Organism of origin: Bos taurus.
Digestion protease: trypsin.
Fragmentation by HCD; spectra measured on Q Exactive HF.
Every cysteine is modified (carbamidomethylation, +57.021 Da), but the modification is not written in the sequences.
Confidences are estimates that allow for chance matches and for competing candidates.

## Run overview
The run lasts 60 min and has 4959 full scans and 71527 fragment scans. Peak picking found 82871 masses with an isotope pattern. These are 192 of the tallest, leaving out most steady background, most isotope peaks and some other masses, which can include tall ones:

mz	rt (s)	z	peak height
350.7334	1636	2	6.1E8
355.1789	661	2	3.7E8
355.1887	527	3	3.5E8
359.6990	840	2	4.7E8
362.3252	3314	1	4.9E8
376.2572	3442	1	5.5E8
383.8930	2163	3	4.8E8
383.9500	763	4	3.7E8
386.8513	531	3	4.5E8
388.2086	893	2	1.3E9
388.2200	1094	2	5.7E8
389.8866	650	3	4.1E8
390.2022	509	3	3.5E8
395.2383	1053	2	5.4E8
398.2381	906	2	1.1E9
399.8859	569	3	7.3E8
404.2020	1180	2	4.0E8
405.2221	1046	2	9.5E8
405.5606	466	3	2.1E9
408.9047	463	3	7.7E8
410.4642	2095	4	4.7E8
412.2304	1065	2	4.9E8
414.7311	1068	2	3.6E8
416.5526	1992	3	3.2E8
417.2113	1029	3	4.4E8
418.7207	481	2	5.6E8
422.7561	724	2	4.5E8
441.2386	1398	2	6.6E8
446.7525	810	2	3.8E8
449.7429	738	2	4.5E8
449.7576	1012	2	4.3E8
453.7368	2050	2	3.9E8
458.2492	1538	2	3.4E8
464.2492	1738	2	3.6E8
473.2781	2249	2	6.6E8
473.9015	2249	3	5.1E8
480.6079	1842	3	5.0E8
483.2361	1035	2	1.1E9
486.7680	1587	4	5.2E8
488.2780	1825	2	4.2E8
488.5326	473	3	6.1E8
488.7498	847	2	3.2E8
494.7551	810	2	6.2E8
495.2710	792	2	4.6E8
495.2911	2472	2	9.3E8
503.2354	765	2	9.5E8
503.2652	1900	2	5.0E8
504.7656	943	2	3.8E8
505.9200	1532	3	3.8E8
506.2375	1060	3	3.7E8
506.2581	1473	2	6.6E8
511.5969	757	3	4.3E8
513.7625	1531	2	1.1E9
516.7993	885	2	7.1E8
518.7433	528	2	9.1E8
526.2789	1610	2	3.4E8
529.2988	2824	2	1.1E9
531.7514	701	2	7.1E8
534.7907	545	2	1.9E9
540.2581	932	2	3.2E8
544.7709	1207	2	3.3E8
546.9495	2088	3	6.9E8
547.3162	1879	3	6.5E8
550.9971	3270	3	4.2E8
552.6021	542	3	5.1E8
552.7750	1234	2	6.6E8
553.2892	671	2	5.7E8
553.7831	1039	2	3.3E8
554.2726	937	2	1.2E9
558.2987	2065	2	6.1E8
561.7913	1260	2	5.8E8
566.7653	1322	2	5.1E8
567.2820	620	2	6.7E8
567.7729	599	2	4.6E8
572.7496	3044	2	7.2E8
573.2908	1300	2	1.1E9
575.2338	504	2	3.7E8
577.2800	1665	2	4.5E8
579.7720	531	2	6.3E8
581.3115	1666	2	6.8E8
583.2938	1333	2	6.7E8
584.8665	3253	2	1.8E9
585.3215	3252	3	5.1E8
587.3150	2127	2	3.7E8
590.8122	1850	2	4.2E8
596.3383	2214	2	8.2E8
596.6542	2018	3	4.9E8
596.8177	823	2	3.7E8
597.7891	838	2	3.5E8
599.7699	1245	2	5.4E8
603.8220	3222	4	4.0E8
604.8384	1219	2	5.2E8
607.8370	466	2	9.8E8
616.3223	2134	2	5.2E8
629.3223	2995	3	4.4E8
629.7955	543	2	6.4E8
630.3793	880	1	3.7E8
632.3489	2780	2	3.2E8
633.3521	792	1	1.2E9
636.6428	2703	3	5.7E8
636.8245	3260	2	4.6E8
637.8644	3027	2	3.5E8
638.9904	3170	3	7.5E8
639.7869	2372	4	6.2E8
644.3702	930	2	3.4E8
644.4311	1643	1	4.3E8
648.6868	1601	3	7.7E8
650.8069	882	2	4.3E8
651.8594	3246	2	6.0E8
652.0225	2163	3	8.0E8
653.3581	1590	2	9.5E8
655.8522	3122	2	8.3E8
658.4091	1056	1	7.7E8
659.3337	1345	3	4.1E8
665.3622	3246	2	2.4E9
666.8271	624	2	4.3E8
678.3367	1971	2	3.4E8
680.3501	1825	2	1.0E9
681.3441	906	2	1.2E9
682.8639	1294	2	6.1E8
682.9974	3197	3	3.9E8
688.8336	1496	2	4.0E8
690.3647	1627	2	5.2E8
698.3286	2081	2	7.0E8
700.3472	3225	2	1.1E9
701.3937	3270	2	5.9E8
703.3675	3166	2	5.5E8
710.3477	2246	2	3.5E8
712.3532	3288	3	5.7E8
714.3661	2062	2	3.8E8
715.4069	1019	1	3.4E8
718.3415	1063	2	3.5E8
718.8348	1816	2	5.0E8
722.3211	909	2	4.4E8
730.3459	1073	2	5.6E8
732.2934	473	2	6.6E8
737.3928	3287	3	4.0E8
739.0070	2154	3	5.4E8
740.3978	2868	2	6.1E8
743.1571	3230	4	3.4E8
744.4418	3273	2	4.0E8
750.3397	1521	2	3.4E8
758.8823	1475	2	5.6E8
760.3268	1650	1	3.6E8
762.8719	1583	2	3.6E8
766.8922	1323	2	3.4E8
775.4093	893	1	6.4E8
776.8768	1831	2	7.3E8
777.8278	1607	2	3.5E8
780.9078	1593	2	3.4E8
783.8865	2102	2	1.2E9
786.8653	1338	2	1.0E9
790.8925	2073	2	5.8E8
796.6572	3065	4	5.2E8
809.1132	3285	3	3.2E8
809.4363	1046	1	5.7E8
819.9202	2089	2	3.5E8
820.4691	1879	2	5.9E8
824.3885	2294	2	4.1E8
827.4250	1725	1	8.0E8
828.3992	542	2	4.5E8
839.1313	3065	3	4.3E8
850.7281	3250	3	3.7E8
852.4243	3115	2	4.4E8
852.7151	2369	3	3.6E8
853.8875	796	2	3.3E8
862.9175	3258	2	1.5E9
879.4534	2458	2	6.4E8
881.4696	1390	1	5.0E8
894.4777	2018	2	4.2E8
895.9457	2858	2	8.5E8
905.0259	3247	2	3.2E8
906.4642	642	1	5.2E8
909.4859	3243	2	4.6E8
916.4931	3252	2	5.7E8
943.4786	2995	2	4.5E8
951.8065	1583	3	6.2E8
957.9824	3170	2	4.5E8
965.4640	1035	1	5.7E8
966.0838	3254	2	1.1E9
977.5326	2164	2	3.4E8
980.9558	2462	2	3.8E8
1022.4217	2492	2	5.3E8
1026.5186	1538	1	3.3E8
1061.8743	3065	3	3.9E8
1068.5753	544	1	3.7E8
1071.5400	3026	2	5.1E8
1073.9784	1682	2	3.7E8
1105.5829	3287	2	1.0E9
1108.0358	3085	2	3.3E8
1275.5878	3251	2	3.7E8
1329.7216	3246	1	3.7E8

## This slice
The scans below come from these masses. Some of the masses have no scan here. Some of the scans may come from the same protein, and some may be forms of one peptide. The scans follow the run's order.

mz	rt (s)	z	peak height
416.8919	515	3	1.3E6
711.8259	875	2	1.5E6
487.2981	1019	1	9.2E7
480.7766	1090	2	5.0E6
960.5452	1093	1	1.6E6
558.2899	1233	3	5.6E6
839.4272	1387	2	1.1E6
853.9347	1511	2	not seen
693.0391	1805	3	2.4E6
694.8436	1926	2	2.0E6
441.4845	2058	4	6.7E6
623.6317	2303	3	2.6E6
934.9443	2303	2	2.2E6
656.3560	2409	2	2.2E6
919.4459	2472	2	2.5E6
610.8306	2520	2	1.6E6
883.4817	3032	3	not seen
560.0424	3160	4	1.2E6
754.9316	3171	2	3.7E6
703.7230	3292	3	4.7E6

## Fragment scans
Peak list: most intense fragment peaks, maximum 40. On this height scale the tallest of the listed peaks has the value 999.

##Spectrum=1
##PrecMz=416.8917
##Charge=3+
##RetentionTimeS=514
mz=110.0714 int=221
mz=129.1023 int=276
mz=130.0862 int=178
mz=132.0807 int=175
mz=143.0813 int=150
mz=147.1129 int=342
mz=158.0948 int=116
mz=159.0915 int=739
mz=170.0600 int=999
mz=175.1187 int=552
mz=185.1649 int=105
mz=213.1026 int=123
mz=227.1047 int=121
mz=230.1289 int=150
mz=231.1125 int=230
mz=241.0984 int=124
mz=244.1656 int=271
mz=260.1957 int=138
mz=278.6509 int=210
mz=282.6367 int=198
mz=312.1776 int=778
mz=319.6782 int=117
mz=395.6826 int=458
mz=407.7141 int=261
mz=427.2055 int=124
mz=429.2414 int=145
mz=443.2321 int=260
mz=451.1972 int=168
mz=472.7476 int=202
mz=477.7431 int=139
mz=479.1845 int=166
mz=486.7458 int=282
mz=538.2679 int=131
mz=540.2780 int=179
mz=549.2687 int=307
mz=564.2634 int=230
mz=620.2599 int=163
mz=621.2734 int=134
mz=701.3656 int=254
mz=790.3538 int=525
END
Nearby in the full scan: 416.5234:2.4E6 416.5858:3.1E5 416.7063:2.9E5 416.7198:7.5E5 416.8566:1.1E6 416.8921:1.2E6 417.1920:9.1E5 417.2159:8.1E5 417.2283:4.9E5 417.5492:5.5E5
Proposed peptide: KKDSQICELK
P(correct): 0.90
Alternative assignments: none found
Labelled peaks: 147.1129: y_1 +K | 260.1957: y_2 +L | 549.2687: y_4 +CE | 129.1023: b_2++ +KK | 230.1289: b_4++ +DS | 130.0862: y_1-NH3

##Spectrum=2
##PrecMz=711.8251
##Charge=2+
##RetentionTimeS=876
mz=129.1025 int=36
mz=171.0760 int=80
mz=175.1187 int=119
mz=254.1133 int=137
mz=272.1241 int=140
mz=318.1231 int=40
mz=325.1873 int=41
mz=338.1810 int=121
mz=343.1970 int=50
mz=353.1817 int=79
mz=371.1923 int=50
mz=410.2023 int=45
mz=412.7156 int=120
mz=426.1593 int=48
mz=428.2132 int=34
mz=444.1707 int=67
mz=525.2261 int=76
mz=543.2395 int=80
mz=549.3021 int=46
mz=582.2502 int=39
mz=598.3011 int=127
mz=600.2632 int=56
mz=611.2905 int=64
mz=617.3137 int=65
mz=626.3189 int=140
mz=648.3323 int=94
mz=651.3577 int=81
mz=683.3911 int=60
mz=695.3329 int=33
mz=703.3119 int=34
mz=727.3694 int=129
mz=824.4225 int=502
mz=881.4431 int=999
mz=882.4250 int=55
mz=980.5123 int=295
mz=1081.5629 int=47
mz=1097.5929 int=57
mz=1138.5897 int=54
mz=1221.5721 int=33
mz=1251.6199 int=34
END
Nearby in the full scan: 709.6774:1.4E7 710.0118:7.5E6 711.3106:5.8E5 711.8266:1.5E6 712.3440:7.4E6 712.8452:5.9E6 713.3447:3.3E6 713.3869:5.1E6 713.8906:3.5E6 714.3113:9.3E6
Proposed peptide: NSPDKGEIEDYR
P(correct): 0.90
Alternative assignments: none found
Labelled peaks: 175.1187: y_1 +R | 338.1810: y_2 +Y | 582.2502: y_4 +ED | 695.3329: y_5 +I | 1221.5721: y_10 | 611.2905: y_10++ | 543.2395: b_10++ | 525.2261: b_5-NH3 | 703.3119: precursor-NH3++

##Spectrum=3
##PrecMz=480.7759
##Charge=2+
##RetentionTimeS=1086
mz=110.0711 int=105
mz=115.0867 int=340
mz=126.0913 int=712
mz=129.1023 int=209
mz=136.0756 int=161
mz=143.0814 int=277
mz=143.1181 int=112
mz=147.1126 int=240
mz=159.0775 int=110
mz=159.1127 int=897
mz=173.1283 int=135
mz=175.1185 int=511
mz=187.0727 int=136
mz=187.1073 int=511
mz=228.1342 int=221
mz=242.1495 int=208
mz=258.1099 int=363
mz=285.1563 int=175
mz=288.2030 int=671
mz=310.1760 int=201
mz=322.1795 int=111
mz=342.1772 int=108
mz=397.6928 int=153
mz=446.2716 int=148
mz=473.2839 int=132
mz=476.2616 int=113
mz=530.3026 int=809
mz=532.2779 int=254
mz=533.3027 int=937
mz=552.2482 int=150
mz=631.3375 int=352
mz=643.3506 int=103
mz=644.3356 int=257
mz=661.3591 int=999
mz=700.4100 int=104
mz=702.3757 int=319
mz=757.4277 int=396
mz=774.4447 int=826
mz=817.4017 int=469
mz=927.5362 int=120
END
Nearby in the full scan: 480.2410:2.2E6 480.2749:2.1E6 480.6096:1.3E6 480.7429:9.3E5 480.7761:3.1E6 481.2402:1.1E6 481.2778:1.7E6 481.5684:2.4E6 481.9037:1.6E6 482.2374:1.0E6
Proposed peptide: SVIQSASIR
P(correct): 0.99
Alternative assignments: none found
Labelled peaks: 175.1185: y_1 +R | 288.2030: y_2 +I | 446.2716: y_4 +AS | 533.3027: y_5 +S | 661.3591: y_6 +Q | 774.4447: y_7 +I | 187.1073: b_2 +SV | 643.3506: y_6-H2O | 644.3356: y_6-NH3 | 322.1795: y_6-H2O++ | 159.1127: a_2 | 159.0775: SA internal | 242.1495: IQ internal
Looks chimeric with: AADAVEDLR [z=2] - 143.0814: b_2 | 258.1099: b_3 | 631.3375: y_5 | 702.3757: y_6 | 817.4017: y_7

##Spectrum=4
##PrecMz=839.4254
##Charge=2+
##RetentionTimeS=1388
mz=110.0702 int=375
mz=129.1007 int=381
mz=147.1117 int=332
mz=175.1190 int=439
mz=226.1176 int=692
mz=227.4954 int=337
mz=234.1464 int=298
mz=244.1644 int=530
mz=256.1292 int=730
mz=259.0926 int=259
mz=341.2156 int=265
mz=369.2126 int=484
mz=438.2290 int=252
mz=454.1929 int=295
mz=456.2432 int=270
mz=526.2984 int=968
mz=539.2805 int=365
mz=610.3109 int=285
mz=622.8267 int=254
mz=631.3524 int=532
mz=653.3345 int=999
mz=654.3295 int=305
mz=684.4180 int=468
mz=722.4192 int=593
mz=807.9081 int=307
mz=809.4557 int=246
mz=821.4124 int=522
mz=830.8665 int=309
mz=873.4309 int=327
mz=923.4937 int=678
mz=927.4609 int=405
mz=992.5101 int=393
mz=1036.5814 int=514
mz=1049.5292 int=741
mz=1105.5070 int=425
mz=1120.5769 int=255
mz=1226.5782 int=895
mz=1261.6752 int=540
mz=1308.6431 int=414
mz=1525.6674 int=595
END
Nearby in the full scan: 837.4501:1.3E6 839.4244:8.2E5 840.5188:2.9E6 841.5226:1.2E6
Proposed peptide: EEASPQLNSPVPANPK
P(correct): 0.99
Alternative assignments: none found
Labelled peaks: 147.1117: y_1 +K | 244.1644: y_2 +P | 526.2984: y_5 +PAN | 722.4192: y_7 +PV | 809.4557: y_8 +S | 923.4937: y_9 +N | 1036.5814: y_10 +L | 1261.6752: y_12 +PQ | 631.3524: y_12++ | 259.0926: b_2 +EE | 129.1007: y_1-H2O | 622.8267: y_12-NH3++ | 256.1292: ASP internal

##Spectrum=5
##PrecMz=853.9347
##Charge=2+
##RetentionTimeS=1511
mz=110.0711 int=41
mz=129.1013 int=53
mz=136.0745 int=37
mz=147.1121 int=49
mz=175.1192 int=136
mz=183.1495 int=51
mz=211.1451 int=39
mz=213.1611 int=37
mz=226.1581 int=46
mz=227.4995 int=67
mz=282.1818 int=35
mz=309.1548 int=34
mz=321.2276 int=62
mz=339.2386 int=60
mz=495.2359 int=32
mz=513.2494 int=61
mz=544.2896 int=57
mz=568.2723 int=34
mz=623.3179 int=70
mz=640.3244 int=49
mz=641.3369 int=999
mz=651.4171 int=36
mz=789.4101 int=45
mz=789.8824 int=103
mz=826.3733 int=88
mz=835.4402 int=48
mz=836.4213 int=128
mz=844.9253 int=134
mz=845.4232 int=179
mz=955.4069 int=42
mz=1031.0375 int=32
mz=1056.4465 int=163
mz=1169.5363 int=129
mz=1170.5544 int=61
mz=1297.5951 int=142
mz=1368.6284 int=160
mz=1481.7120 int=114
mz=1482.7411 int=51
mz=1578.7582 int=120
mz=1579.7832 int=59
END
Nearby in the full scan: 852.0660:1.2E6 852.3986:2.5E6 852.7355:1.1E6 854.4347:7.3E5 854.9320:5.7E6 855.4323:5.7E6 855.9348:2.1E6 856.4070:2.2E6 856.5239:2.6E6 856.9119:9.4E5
Proposed peptide: KPLAQLTEEETYER
P(correct): 0.99
Alternative assignments: none found
Labelled peaks: 175.1192: y_1 +R | 568.2723: y_4 +TYE | 826.3733: y_6 +EE | 955.4069: y_7 +E | 1056.4465: y_8 +T | 1169.5363: y_9 +L | 1297.5951: y_10 +Q | 1368.6284: y_11 +A | 1481.7120: y_12 +L | 1578.7582: y_13 +P | 789.8824: y_13++ | 226.1581: b_2 +KP | 339.2386: b_3 +L | 651.4171: b_6 +AQL | 321.2276: b_3-H2O | 844.9253: precursor-H2O++ | 845.4232: precursor-NH3++ | 183.1495: PL-CO internal | 211.1451: PL internal | 282.1818: PLA internal | 136.0745: imm. Y

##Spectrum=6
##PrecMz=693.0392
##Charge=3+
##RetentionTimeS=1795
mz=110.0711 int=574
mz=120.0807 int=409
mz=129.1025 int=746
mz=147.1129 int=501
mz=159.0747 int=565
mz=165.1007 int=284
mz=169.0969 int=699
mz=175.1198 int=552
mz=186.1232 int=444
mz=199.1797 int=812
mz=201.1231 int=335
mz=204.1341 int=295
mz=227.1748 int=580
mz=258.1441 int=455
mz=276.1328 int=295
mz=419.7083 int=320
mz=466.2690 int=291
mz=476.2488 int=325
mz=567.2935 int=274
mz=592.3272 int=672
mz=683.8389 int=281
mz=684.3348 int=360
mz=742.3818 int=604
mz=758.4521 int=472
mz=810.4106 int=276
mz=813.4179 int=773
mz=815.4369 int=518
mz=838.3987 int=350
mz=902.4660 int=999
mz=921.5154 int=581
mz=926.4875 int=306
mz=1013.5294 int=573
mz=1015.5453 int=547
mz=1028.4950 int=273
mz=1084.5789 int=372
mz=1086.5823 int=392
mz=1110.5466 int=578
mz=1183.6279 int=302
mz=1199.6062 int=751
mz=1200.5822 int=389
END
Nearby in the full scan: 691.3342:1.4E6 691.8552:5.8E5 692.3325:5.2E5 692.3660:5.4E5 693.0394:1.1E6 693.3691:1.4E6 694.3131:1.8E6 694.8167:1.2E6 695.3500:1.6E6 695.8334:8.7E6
Proposed peptide: SAVADKHELLSLASSNHLGK
P(correct): 0.99
Alternative assignments: none found
Labelled peaks: 147.1129: y_1 +K | 204.1341: y_2 +G | 742.3818: y_7 | 813.4179: y_8 +A | 926.4875: y_9 +L | 1013.5294: y_10 +S | 159.0747: b_2 +SA | 258.1441: b_3 +V | 838.3987: b_8 | 419.7083: b_8++ | 476.2488: b_9++ +L | 129.1025: y_1-H2O | 567.2935: b_11-H2O++ | 810.4106: a_8 | 110.0711: imm. H
Looks chimeric with: GKDYYQTLGLAR [z=2] - 175.1198: y_1 | 186.1232: b_2 | 758.4521: y_7 | 921.5154: y_8 | 1084.5789: y_9 | 1199.6062: y_10

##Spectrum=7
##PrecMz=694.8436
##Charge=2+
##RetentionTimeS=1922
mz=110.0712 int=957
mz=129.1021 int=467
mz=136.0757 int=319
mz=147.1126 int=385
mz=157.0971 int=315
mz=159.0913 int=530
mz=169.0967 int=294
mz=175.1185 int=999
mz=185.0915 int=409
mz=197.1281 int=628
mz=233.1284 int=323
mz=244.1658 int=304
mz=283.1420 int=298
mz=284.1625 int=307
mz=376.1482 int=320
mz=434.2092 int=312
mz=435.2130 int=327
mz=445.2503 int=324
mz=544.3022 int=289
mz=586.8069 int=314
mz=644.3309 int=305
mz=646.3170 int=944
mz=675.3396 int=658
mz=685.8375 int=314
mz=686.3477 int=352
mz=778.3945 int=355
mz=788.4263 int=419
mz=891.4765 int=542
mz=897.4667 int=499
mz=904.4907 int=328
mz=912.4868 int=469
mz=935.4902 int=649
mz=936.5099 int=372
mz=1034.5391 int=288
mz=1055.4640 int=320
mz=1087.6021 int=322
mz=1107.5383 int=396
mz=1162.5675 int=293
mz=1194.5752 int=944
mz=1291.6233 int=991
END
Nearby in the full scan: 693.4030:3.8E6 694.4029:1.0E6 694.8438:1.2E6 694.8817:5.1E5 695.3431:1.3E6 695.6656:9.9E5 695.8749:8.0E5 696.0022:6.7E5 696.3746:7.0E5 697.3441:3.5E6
Proposed peptide: ESPYDAVVFHPK
P(correct): 0.90
Alternative assignments: none found
Labelled peaks: 147.1126: y_1 +K | 244.1658: y_2 +P | 912.4868: y_8 | 586.8069: y_10++ +PY | 129.1021: y_1-H2O | 685.8375: precursor-H2O++ | 110.0712: imm. H | 136.0757: imm. Y

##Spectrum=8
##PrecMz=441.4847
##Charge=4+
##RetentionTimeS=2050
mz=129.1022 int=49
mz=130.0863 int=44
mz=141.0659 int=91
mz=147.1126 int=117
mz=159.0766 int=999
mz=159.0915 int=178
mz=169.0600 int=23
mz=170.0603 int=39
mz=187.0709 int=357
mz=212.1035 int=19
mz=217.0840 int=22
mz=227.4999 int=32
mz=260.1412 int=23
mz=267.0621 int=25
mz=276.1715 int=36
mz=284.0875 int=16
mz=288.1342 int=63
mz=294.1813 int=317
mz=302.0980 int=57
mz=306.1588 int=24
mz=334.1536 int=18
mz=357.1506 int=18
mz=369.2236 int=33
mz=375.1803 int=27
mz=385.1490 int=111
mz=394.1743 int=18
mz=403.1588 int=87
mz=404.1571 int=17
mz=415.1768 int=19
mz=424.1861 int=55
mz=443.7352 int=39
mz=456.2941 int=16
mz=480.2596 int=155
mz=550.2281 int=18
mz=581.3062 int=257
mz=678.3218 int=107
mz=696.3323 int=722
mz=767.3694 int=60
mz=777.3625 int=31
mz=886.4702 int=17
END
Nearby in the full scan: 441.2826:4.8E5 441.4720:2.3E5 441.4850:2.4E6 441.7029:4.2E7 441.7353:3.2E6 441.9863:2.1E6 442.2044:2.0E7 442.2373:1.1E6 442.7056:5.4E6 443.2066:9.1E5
Proposed peptide: WYASLQKPPWHPPR
P(correct): 0.50
Alternative assignments: none of these (confidence 0.50)
Labelled peaks: 369.2236: y_3 +PPR | 886.4702: y_7 | 443.7352: y_7++ | 159.0915: imm. W
Looks chimeric with: DADTWFK [z=2] - 147.1126: y_1 | 187.0709: b_2 | 294.1813: y_2 | 302.0980: b_3 | 480.2596: y_3 | 581.3062: y_4 | 696.3323: y_5 | 767.3694: y_6

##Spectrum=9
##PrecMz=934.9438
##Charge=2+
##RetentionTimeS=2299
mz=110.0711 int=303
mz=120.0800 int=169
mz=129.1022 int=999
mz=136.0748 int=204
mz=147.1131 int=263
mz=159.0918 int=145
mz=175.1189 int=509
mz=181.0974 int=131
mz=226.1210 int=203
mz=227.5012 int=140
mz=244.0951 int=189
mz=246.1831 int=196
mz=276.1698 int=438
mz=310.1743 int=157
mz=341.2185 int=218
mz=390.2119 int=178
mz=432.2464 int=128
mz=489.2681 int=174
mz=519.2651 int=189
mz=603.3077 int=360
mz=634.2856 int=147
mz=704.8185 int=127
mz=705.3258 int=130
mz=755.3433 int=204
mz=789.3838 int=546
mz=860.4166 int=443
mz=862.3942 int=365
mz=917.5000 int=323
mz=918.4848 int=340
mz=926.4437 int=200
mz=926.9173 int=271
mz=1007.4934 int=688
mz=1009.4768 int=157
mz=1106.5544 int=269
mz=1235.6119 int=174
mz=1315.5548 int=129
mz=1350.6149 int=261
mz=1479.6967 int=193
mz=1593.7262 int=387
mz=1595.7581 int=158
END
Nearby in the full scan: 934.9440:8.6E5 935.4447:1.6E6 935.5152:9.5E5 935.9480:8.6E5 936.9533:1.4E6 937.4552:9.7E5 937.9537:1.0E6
Proposed peptide: FKNEDEVFAWNNEVK
P(correct): 0.99
Alternative assignments: none found
Labelled peaks: 147.1131: y_1 +K | 246.1831: y_2 +V | 489.2681: y_4 +NE | 603.3077: y_5 +N | 789.3838: y_6 +W | 860.4166: y_7 +A | 1007.4934: y_8 +F | 1106.5544: y_9 +V | 1235.6119: y_10 +E | 1350.6149: y_11 +D | 1479.6967: y_12 +E | 1593.7262: y_13 +N | 276.1698: b_2 +FK | 390.2119: b_3 +N | 519.2651: b_4 +E | 634.2856: b_5 +D | 862.3942: b_7 +EV | 1009.4768: b_8 +F | 129.1022: y_1-H2O | 926.4437: precursor-NH3++ | 244.0951: NE internal | 120.0800: imm. F | 159.0918: imm. W

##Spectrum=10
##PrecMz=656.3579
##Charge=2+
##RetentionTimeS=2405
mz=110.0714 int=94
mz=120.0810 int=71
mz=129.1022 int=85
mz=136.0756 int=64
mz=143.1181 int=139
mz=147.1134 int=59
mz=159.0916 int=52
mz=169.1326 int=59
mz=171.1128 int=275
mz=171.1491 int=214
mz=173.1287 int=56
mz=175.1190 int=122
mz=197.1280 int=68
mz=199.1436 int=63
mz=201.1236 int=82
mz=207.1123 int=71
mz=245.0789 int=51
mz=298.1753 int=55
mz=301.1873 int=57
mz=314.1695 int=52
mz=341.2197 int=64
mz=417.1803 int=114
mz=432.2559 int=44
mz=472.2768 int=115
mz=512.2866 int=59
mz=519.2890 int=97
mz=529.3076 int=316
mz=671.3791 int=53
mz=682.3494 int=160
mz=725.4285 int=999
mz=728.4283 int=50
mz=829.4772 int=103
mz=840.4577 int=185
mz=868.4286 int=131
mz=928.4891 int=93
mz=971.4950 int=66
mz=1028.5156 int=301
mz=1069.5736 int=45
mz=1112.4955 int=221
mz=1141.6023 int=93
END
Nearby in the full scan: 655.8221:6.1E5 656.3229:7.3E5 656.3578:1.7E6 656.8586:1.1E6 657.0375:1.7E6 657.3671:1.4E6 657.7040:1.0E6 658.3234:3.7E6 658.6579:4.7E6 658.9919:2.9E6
Proposed peptide: AVLGMDPVPGSIR
P(correct): 0.99
Alternative assignments: none found
Labelled peaks: 175.1190: y_1 +R | 432.2559: y_4 +GSI | 529.3076: y_5 +P | 725.4285: y_7 +PV | 840.4577: y_8 +D | 971.4950: y_9 +M | 1028.5156: y_10 +G | 1141.6023: y_11 +L | 171.1128: b_2 +AV | 341.2197: b_4 +LG | 512.2866: y_5-NH3 | 143.1181: a_2 | 169.1326: PV-CO internal | 173.1287: SI-CO internal | 197.1280: PV internal | 201.1236: SI internal | 417.1803: LGMD internal
Looks chimeric with: VVDEWYSLSGR [z=2] - 199.1436: b_2 | 314.1695: b_3 | 519.2890: y_5 | 682.3494: y_6 | 868.4286: y_7 | 1112.4955: y_9

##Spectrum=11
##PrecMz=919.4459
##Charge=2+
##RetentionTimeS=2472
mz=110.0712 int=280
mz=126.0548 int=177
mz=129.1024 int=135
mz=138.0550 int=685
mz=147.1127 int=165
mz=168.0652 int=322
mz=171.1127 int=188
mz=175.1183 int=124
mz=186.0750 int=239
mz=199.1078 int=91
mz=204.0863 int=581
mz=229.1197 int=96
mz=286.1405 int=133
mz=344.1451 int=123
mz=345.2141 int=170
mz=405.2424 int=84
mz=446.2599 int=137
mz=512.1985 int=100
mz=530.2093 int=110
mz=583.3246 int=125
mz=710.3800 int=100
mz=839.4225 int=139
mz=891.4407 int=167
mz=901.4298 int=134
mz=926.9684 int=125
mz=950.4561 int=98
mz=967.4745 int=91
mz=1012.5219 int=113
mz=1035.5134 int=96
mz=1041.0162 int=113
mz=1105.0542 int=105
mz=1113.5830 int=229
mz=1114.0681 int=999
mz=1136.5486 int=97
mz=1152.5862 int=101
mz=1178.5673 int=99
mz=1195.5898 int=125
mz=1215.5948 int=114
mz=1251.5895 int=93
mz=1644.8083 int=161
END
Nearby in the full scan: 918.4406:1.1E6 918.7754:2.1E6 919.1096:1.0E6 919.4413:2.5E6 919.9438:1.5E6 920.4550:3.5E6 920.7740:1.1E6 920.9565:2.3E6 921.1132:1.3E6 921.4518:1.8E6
Proposed peptide: GLAPTFDTTFENAQPTK
P(correct): 0.90
Alternative assignments: none found
Labelled peaks: 147.1127: y_1 +K | 345.2141: y_3 +PT | 1035.5134: y_9 | 1136.5486: y_10 +T | 1251.5895: y_11 +D | 171.1127: b_2 +GL | 129.1024: y_1-H2O

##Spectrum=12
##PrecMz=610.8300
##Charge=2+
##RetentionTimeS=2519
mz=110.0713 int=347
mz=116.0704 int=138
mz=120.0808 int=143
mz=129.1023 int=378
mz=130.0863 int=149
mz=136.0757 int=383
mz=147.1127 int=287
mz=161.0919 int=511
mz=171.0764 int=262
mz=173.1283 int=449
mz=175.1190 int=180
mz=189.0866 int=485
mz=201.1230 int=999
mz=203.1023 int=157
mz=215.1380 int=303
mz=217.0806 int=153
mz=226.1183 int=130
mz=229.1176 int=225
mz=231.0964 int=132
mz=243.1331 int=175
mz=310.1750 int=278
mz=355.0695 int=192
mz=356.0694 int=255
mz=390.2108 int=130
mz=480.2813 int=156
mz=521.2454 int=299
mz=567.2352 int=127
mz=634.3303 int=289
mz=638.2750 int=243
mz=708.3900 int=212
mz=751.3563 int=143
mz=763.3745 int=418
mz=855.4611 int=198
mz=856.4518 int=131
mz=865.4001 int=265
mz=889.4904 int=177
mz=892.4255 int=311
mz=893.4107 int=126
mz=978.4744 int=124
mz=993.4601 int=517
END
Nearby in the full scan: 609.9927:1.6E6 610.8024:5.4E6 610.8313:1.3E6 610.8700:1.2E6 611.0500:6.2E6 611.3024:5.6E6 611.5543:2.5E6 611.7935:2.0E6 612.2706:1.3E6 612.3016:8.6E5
Proposed peptide: SLMTQTLEAVK
P(correct): 0.90
Alternative assignments: none found
Labelled peaks: 147.1127: y_1 +K | 889.4904: y_8 | 201.1230: b_2 +SL | 129.1023: y_1-H2O | 130.0863: y_1-NH3 | 173.1283: a_2

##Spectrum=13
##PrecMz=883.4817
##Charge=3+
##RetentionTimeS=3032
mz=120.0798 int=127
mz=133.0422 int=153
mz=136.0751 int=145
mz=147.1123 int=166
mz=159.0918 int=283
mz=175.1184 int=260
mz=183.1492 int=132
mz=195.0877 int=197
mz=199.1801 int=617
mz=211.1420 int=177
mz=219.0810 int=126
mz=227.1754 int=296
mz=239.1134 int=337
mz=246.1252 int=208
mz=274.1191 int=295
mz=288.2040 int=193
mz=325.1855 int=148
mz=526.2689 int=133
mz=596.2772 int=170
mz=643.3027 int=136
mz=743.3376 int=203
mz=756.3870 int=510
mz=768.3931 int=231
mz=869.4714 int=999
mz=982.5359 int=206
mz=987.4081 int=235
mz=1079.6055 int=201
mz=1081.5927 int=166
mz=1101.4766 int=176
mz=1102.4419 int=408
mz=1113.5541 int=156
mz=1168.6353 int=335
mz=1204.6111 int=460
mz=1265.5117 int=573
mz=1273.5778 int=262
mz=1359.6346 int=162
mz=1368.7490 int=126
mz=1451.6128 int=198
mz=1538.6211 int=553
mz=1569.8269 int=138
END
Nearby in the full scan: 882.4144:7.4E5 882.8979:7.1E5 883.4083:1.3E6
Proposed peptide: RDEELILPINSSLSVTLHQDQLK
P(correct): 0.90
Alternative assignments: none found
Labelled peaks: 147.1123: y_1 +K | 768.3931: y_6 | 982.5359: y_8 +TL | 1081.5927: y_9 +V | 1168.6353: y_10 +S | 1368.7490: y_12 +SL | 1569.8269: y_14 +NS | 643.3027: b_5 | 756.3870: b_6 +I | 869.4714: b_7 +L | 1079.6055: b_9 +PI | 325.1855: PIN internal

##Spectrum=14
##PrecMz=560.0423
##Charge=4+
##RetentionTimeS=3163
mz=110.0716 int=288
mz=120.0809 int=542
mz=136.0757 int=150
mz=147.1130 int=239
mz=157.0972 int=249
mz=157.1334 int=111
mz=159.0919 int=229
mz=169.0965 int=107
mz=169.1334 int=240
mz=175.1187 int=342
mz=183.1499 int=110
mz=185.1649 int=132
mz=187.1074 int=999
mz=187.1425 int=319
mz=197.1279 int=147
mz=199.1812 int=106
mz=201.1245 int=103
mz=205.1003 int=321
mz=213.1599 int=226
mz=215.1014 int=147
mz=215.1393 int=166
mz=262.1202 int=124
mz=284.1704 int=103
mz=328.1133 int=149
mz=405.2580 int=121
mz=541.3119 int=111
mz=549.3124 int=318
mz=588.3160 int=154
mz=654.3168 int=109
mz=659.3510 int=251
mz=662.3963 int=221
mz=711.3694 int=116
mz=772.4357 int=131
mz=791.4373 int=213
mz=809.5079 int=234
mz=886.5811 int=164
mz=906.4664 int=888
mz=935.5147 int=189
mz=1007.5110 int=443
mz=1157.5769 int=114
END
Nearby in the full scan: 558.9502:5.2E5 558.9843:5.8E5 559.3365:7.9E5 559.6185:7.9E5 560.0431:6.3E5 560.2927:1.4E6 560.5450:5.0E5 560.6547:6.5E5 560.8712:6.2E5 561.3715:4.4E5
Proposed peptide: DVFNQLLIHAALNCSSGLHK
P(correct): 0.90
Alternative assignments: none found
Labelled peaks: 147.1130: y_1 +K | 284.1704: y_2 +H | 541.3119: y_5 +SGL | 1157.5769: y_11 | 215.1014: b_2 +DV | 187.1074: a_2 | 110.0716: imm. H | 120.0809: imm. F

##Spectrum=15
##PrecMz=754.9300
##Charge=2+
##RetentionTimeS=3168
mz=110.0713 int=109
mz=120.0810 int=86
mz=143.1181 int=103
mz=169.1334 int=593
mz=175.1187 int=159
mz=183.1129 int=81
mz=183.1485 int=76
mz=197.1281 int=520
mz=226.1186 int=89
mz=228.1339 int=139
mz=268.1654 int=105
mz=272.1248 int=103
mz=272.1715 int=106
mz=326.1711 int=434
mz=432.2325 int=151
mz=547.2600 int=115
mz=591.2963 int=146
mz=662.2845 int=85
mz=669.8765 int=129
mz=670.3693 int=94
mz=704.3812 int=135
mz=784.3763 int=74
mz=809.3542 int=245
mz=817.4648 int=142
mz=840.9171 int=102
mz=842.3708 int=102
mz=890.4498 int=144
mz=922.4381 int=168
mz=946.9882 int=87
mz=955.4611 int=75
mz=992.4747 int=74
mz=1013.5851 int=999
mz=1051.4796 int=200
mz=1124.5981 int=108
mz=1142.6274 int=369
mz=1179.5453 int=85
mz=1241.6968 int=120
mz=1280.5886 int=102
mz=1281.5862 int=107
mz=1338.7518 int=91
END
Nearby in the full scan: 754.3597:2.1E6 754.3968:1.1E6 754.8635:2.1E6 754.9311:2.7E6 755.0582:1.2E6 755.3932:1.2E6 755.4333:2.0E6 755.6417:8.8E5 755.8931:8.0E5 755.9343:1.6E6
Proposed peptide: GLPVEPVLLSDELK
P(correct): 0.99
Alternative assignments: none found
Labelled peaks: 591.2963: y_5 | 704.3812: y_6 +L | 817.4648: y_7 +L | 1013.5851: y_9 +PV | 1142.6274: y_10 +E | 1241.6968: y_11 +V | 1338.7518: y_12 +P | 669.8765: y_12++ | 268.1654: b_3 +GLP | 143.1181: a_2 | 326.1711: PVE internal
Looks chimeric with: LNTQEIFDDWAR [z=2] - 175.1187: y_1 | 228.1339: b_2 | 432.2325: y_3 | 547.2600: y_4 | 662.2845: y_5 | 809.3542: y_6 | 922.4381: y_7 | 1051.4796: y_8 | 1179.5453: y_9 | 1280.5886: y_10

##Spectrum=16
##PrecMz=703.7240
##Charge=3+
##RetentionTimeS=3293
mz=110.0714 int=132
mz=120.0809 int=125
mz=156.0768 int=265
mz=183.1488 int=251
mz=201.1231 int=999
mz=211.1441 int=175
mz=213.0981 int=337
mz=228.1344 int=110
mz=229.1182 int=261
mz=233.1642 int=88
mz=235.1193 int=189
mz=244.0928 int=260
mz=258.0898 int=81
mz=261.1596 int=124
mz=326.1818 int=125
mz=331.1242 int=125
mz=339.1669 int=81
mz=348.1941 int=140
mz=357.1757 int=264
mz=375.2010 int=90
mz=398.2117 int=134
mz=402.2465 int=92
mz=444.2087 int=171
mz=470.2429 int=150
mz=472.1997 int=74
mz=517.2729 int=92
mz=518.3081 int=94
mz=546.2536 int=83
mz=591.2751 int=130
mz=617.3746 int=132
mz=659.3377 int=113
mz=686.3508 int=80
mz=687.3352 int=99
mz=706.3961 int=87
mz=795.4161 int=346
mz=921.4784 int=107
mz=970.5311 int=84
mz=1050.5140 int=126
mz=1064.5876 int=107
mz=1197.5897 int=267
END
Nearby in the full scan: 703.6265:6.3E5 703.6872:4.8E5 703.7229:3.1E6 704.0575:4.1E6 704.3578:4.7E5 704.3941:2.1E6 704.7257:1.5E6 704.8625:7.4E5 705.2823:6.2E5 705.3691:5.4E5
Proposed peptide: DLQDLLPHLGLVPCVLIGH
P(correct): 0.99
Alternative assignments: none found
Labelled peaks: 156.0768: y_1 +H | 213.0981: y_2 +G | 326.1818: y_3 +I | 398.2117: y_7++ | 1064.5876: y_10 +GLV | 229.1182: b_2 +DL | 357.1757: b_3 +Q | 472.1997: b_4 +D | 795.4161: b_7 +LLP | 706.3961: b_13++ | 339.1669: b_3-H2O | 201.1231: a_2 | 444.2087: a_4 | 183.1488: LP-CO internal | 211.1441: LP internal | 235.1193: PH internal | 244.0928: QD internal | 258.0898: PC internal | 470.2429: LVPC internal | 518.3081: PHLGL internal | 617.3746: PHLGLV internal | 110.0714: imm. H

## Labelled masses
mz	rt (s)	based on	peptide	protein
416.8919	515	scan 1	KKDSQICELK	MANF
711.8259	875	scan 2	NSPDKGEIEDYR	PNPT1
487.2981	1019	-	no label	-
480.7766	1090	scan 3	SVIQSASIR	ABHD11
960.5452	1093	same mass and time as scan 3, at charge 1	SVIQSASIR	ABHD11
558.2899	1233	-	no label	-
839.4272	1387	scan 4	EEASPQLNSPVPANPK	SIRT6
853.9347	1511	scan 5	KPLAQLTEEETYER	MRPS7
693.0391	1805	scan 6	SAVADKHELLSLASSNHLGK	EIF3H
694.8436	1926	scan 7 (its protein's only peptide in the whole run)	ESPYDAVVFHPK	HMBS (rests on one peptide)
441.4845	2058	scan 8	WYASLQKPPWHPPR (uncertain)	TSPO, if the peptide is right
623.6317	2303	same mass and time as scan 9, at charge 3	FKNEDEVFAWNNEVK	ALDH7A1
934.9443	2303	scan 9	FKNEDEVFAWNNEVK	ALDH7A1
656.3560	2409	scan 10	AVLGMDPVPGSIR	MVD
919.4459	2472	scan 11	GLAPTFDTTFENAQPTK	SIRT6
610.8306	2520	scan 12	SLMTQTLEAVK	MRPS7
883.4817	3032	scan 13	RDEELILPINSSLSVTLHQDQLK	MVD
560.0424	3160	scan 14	DVFNQLLIHAALNCSSGLHK	Tetratricopeptide repeat protein 38 (Q0V7L6)
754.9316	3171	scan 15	GLPVEPVLLSDELK	MVD
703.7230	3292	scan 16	DLQDLLPHLGLVPCVLIGH	ABHD11

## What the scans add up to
- Scans 3 and 16: 2 peptides of sn-1-specific diacylglycerol lipase ABHD11 (ABHD11, Q3SZ73). These scans cover residues 110-128 and 196-204 of its 303 residues.
- Scans 4 and 11: 2 peptides of NAD-dependent protein deacylase sirtuin-6 (SIRT6, A0AAA9SJA1). These scans cover residues 110-126 and 334-349 of its 392 residues.
- Scans 5 and 12: 2 peptides of Small ribosomal subunit protein uS7m (MRPS7, Q3T040). These scans cover residues 53-66 and 109-119 of its 242 residues.
- Scans 10, 13 and 15: 3 peptides of Diphosphomevalonate decarboxylase (MVD, Q0P570). These scans cover residues 27-49 and 342-368 of its 400 residues.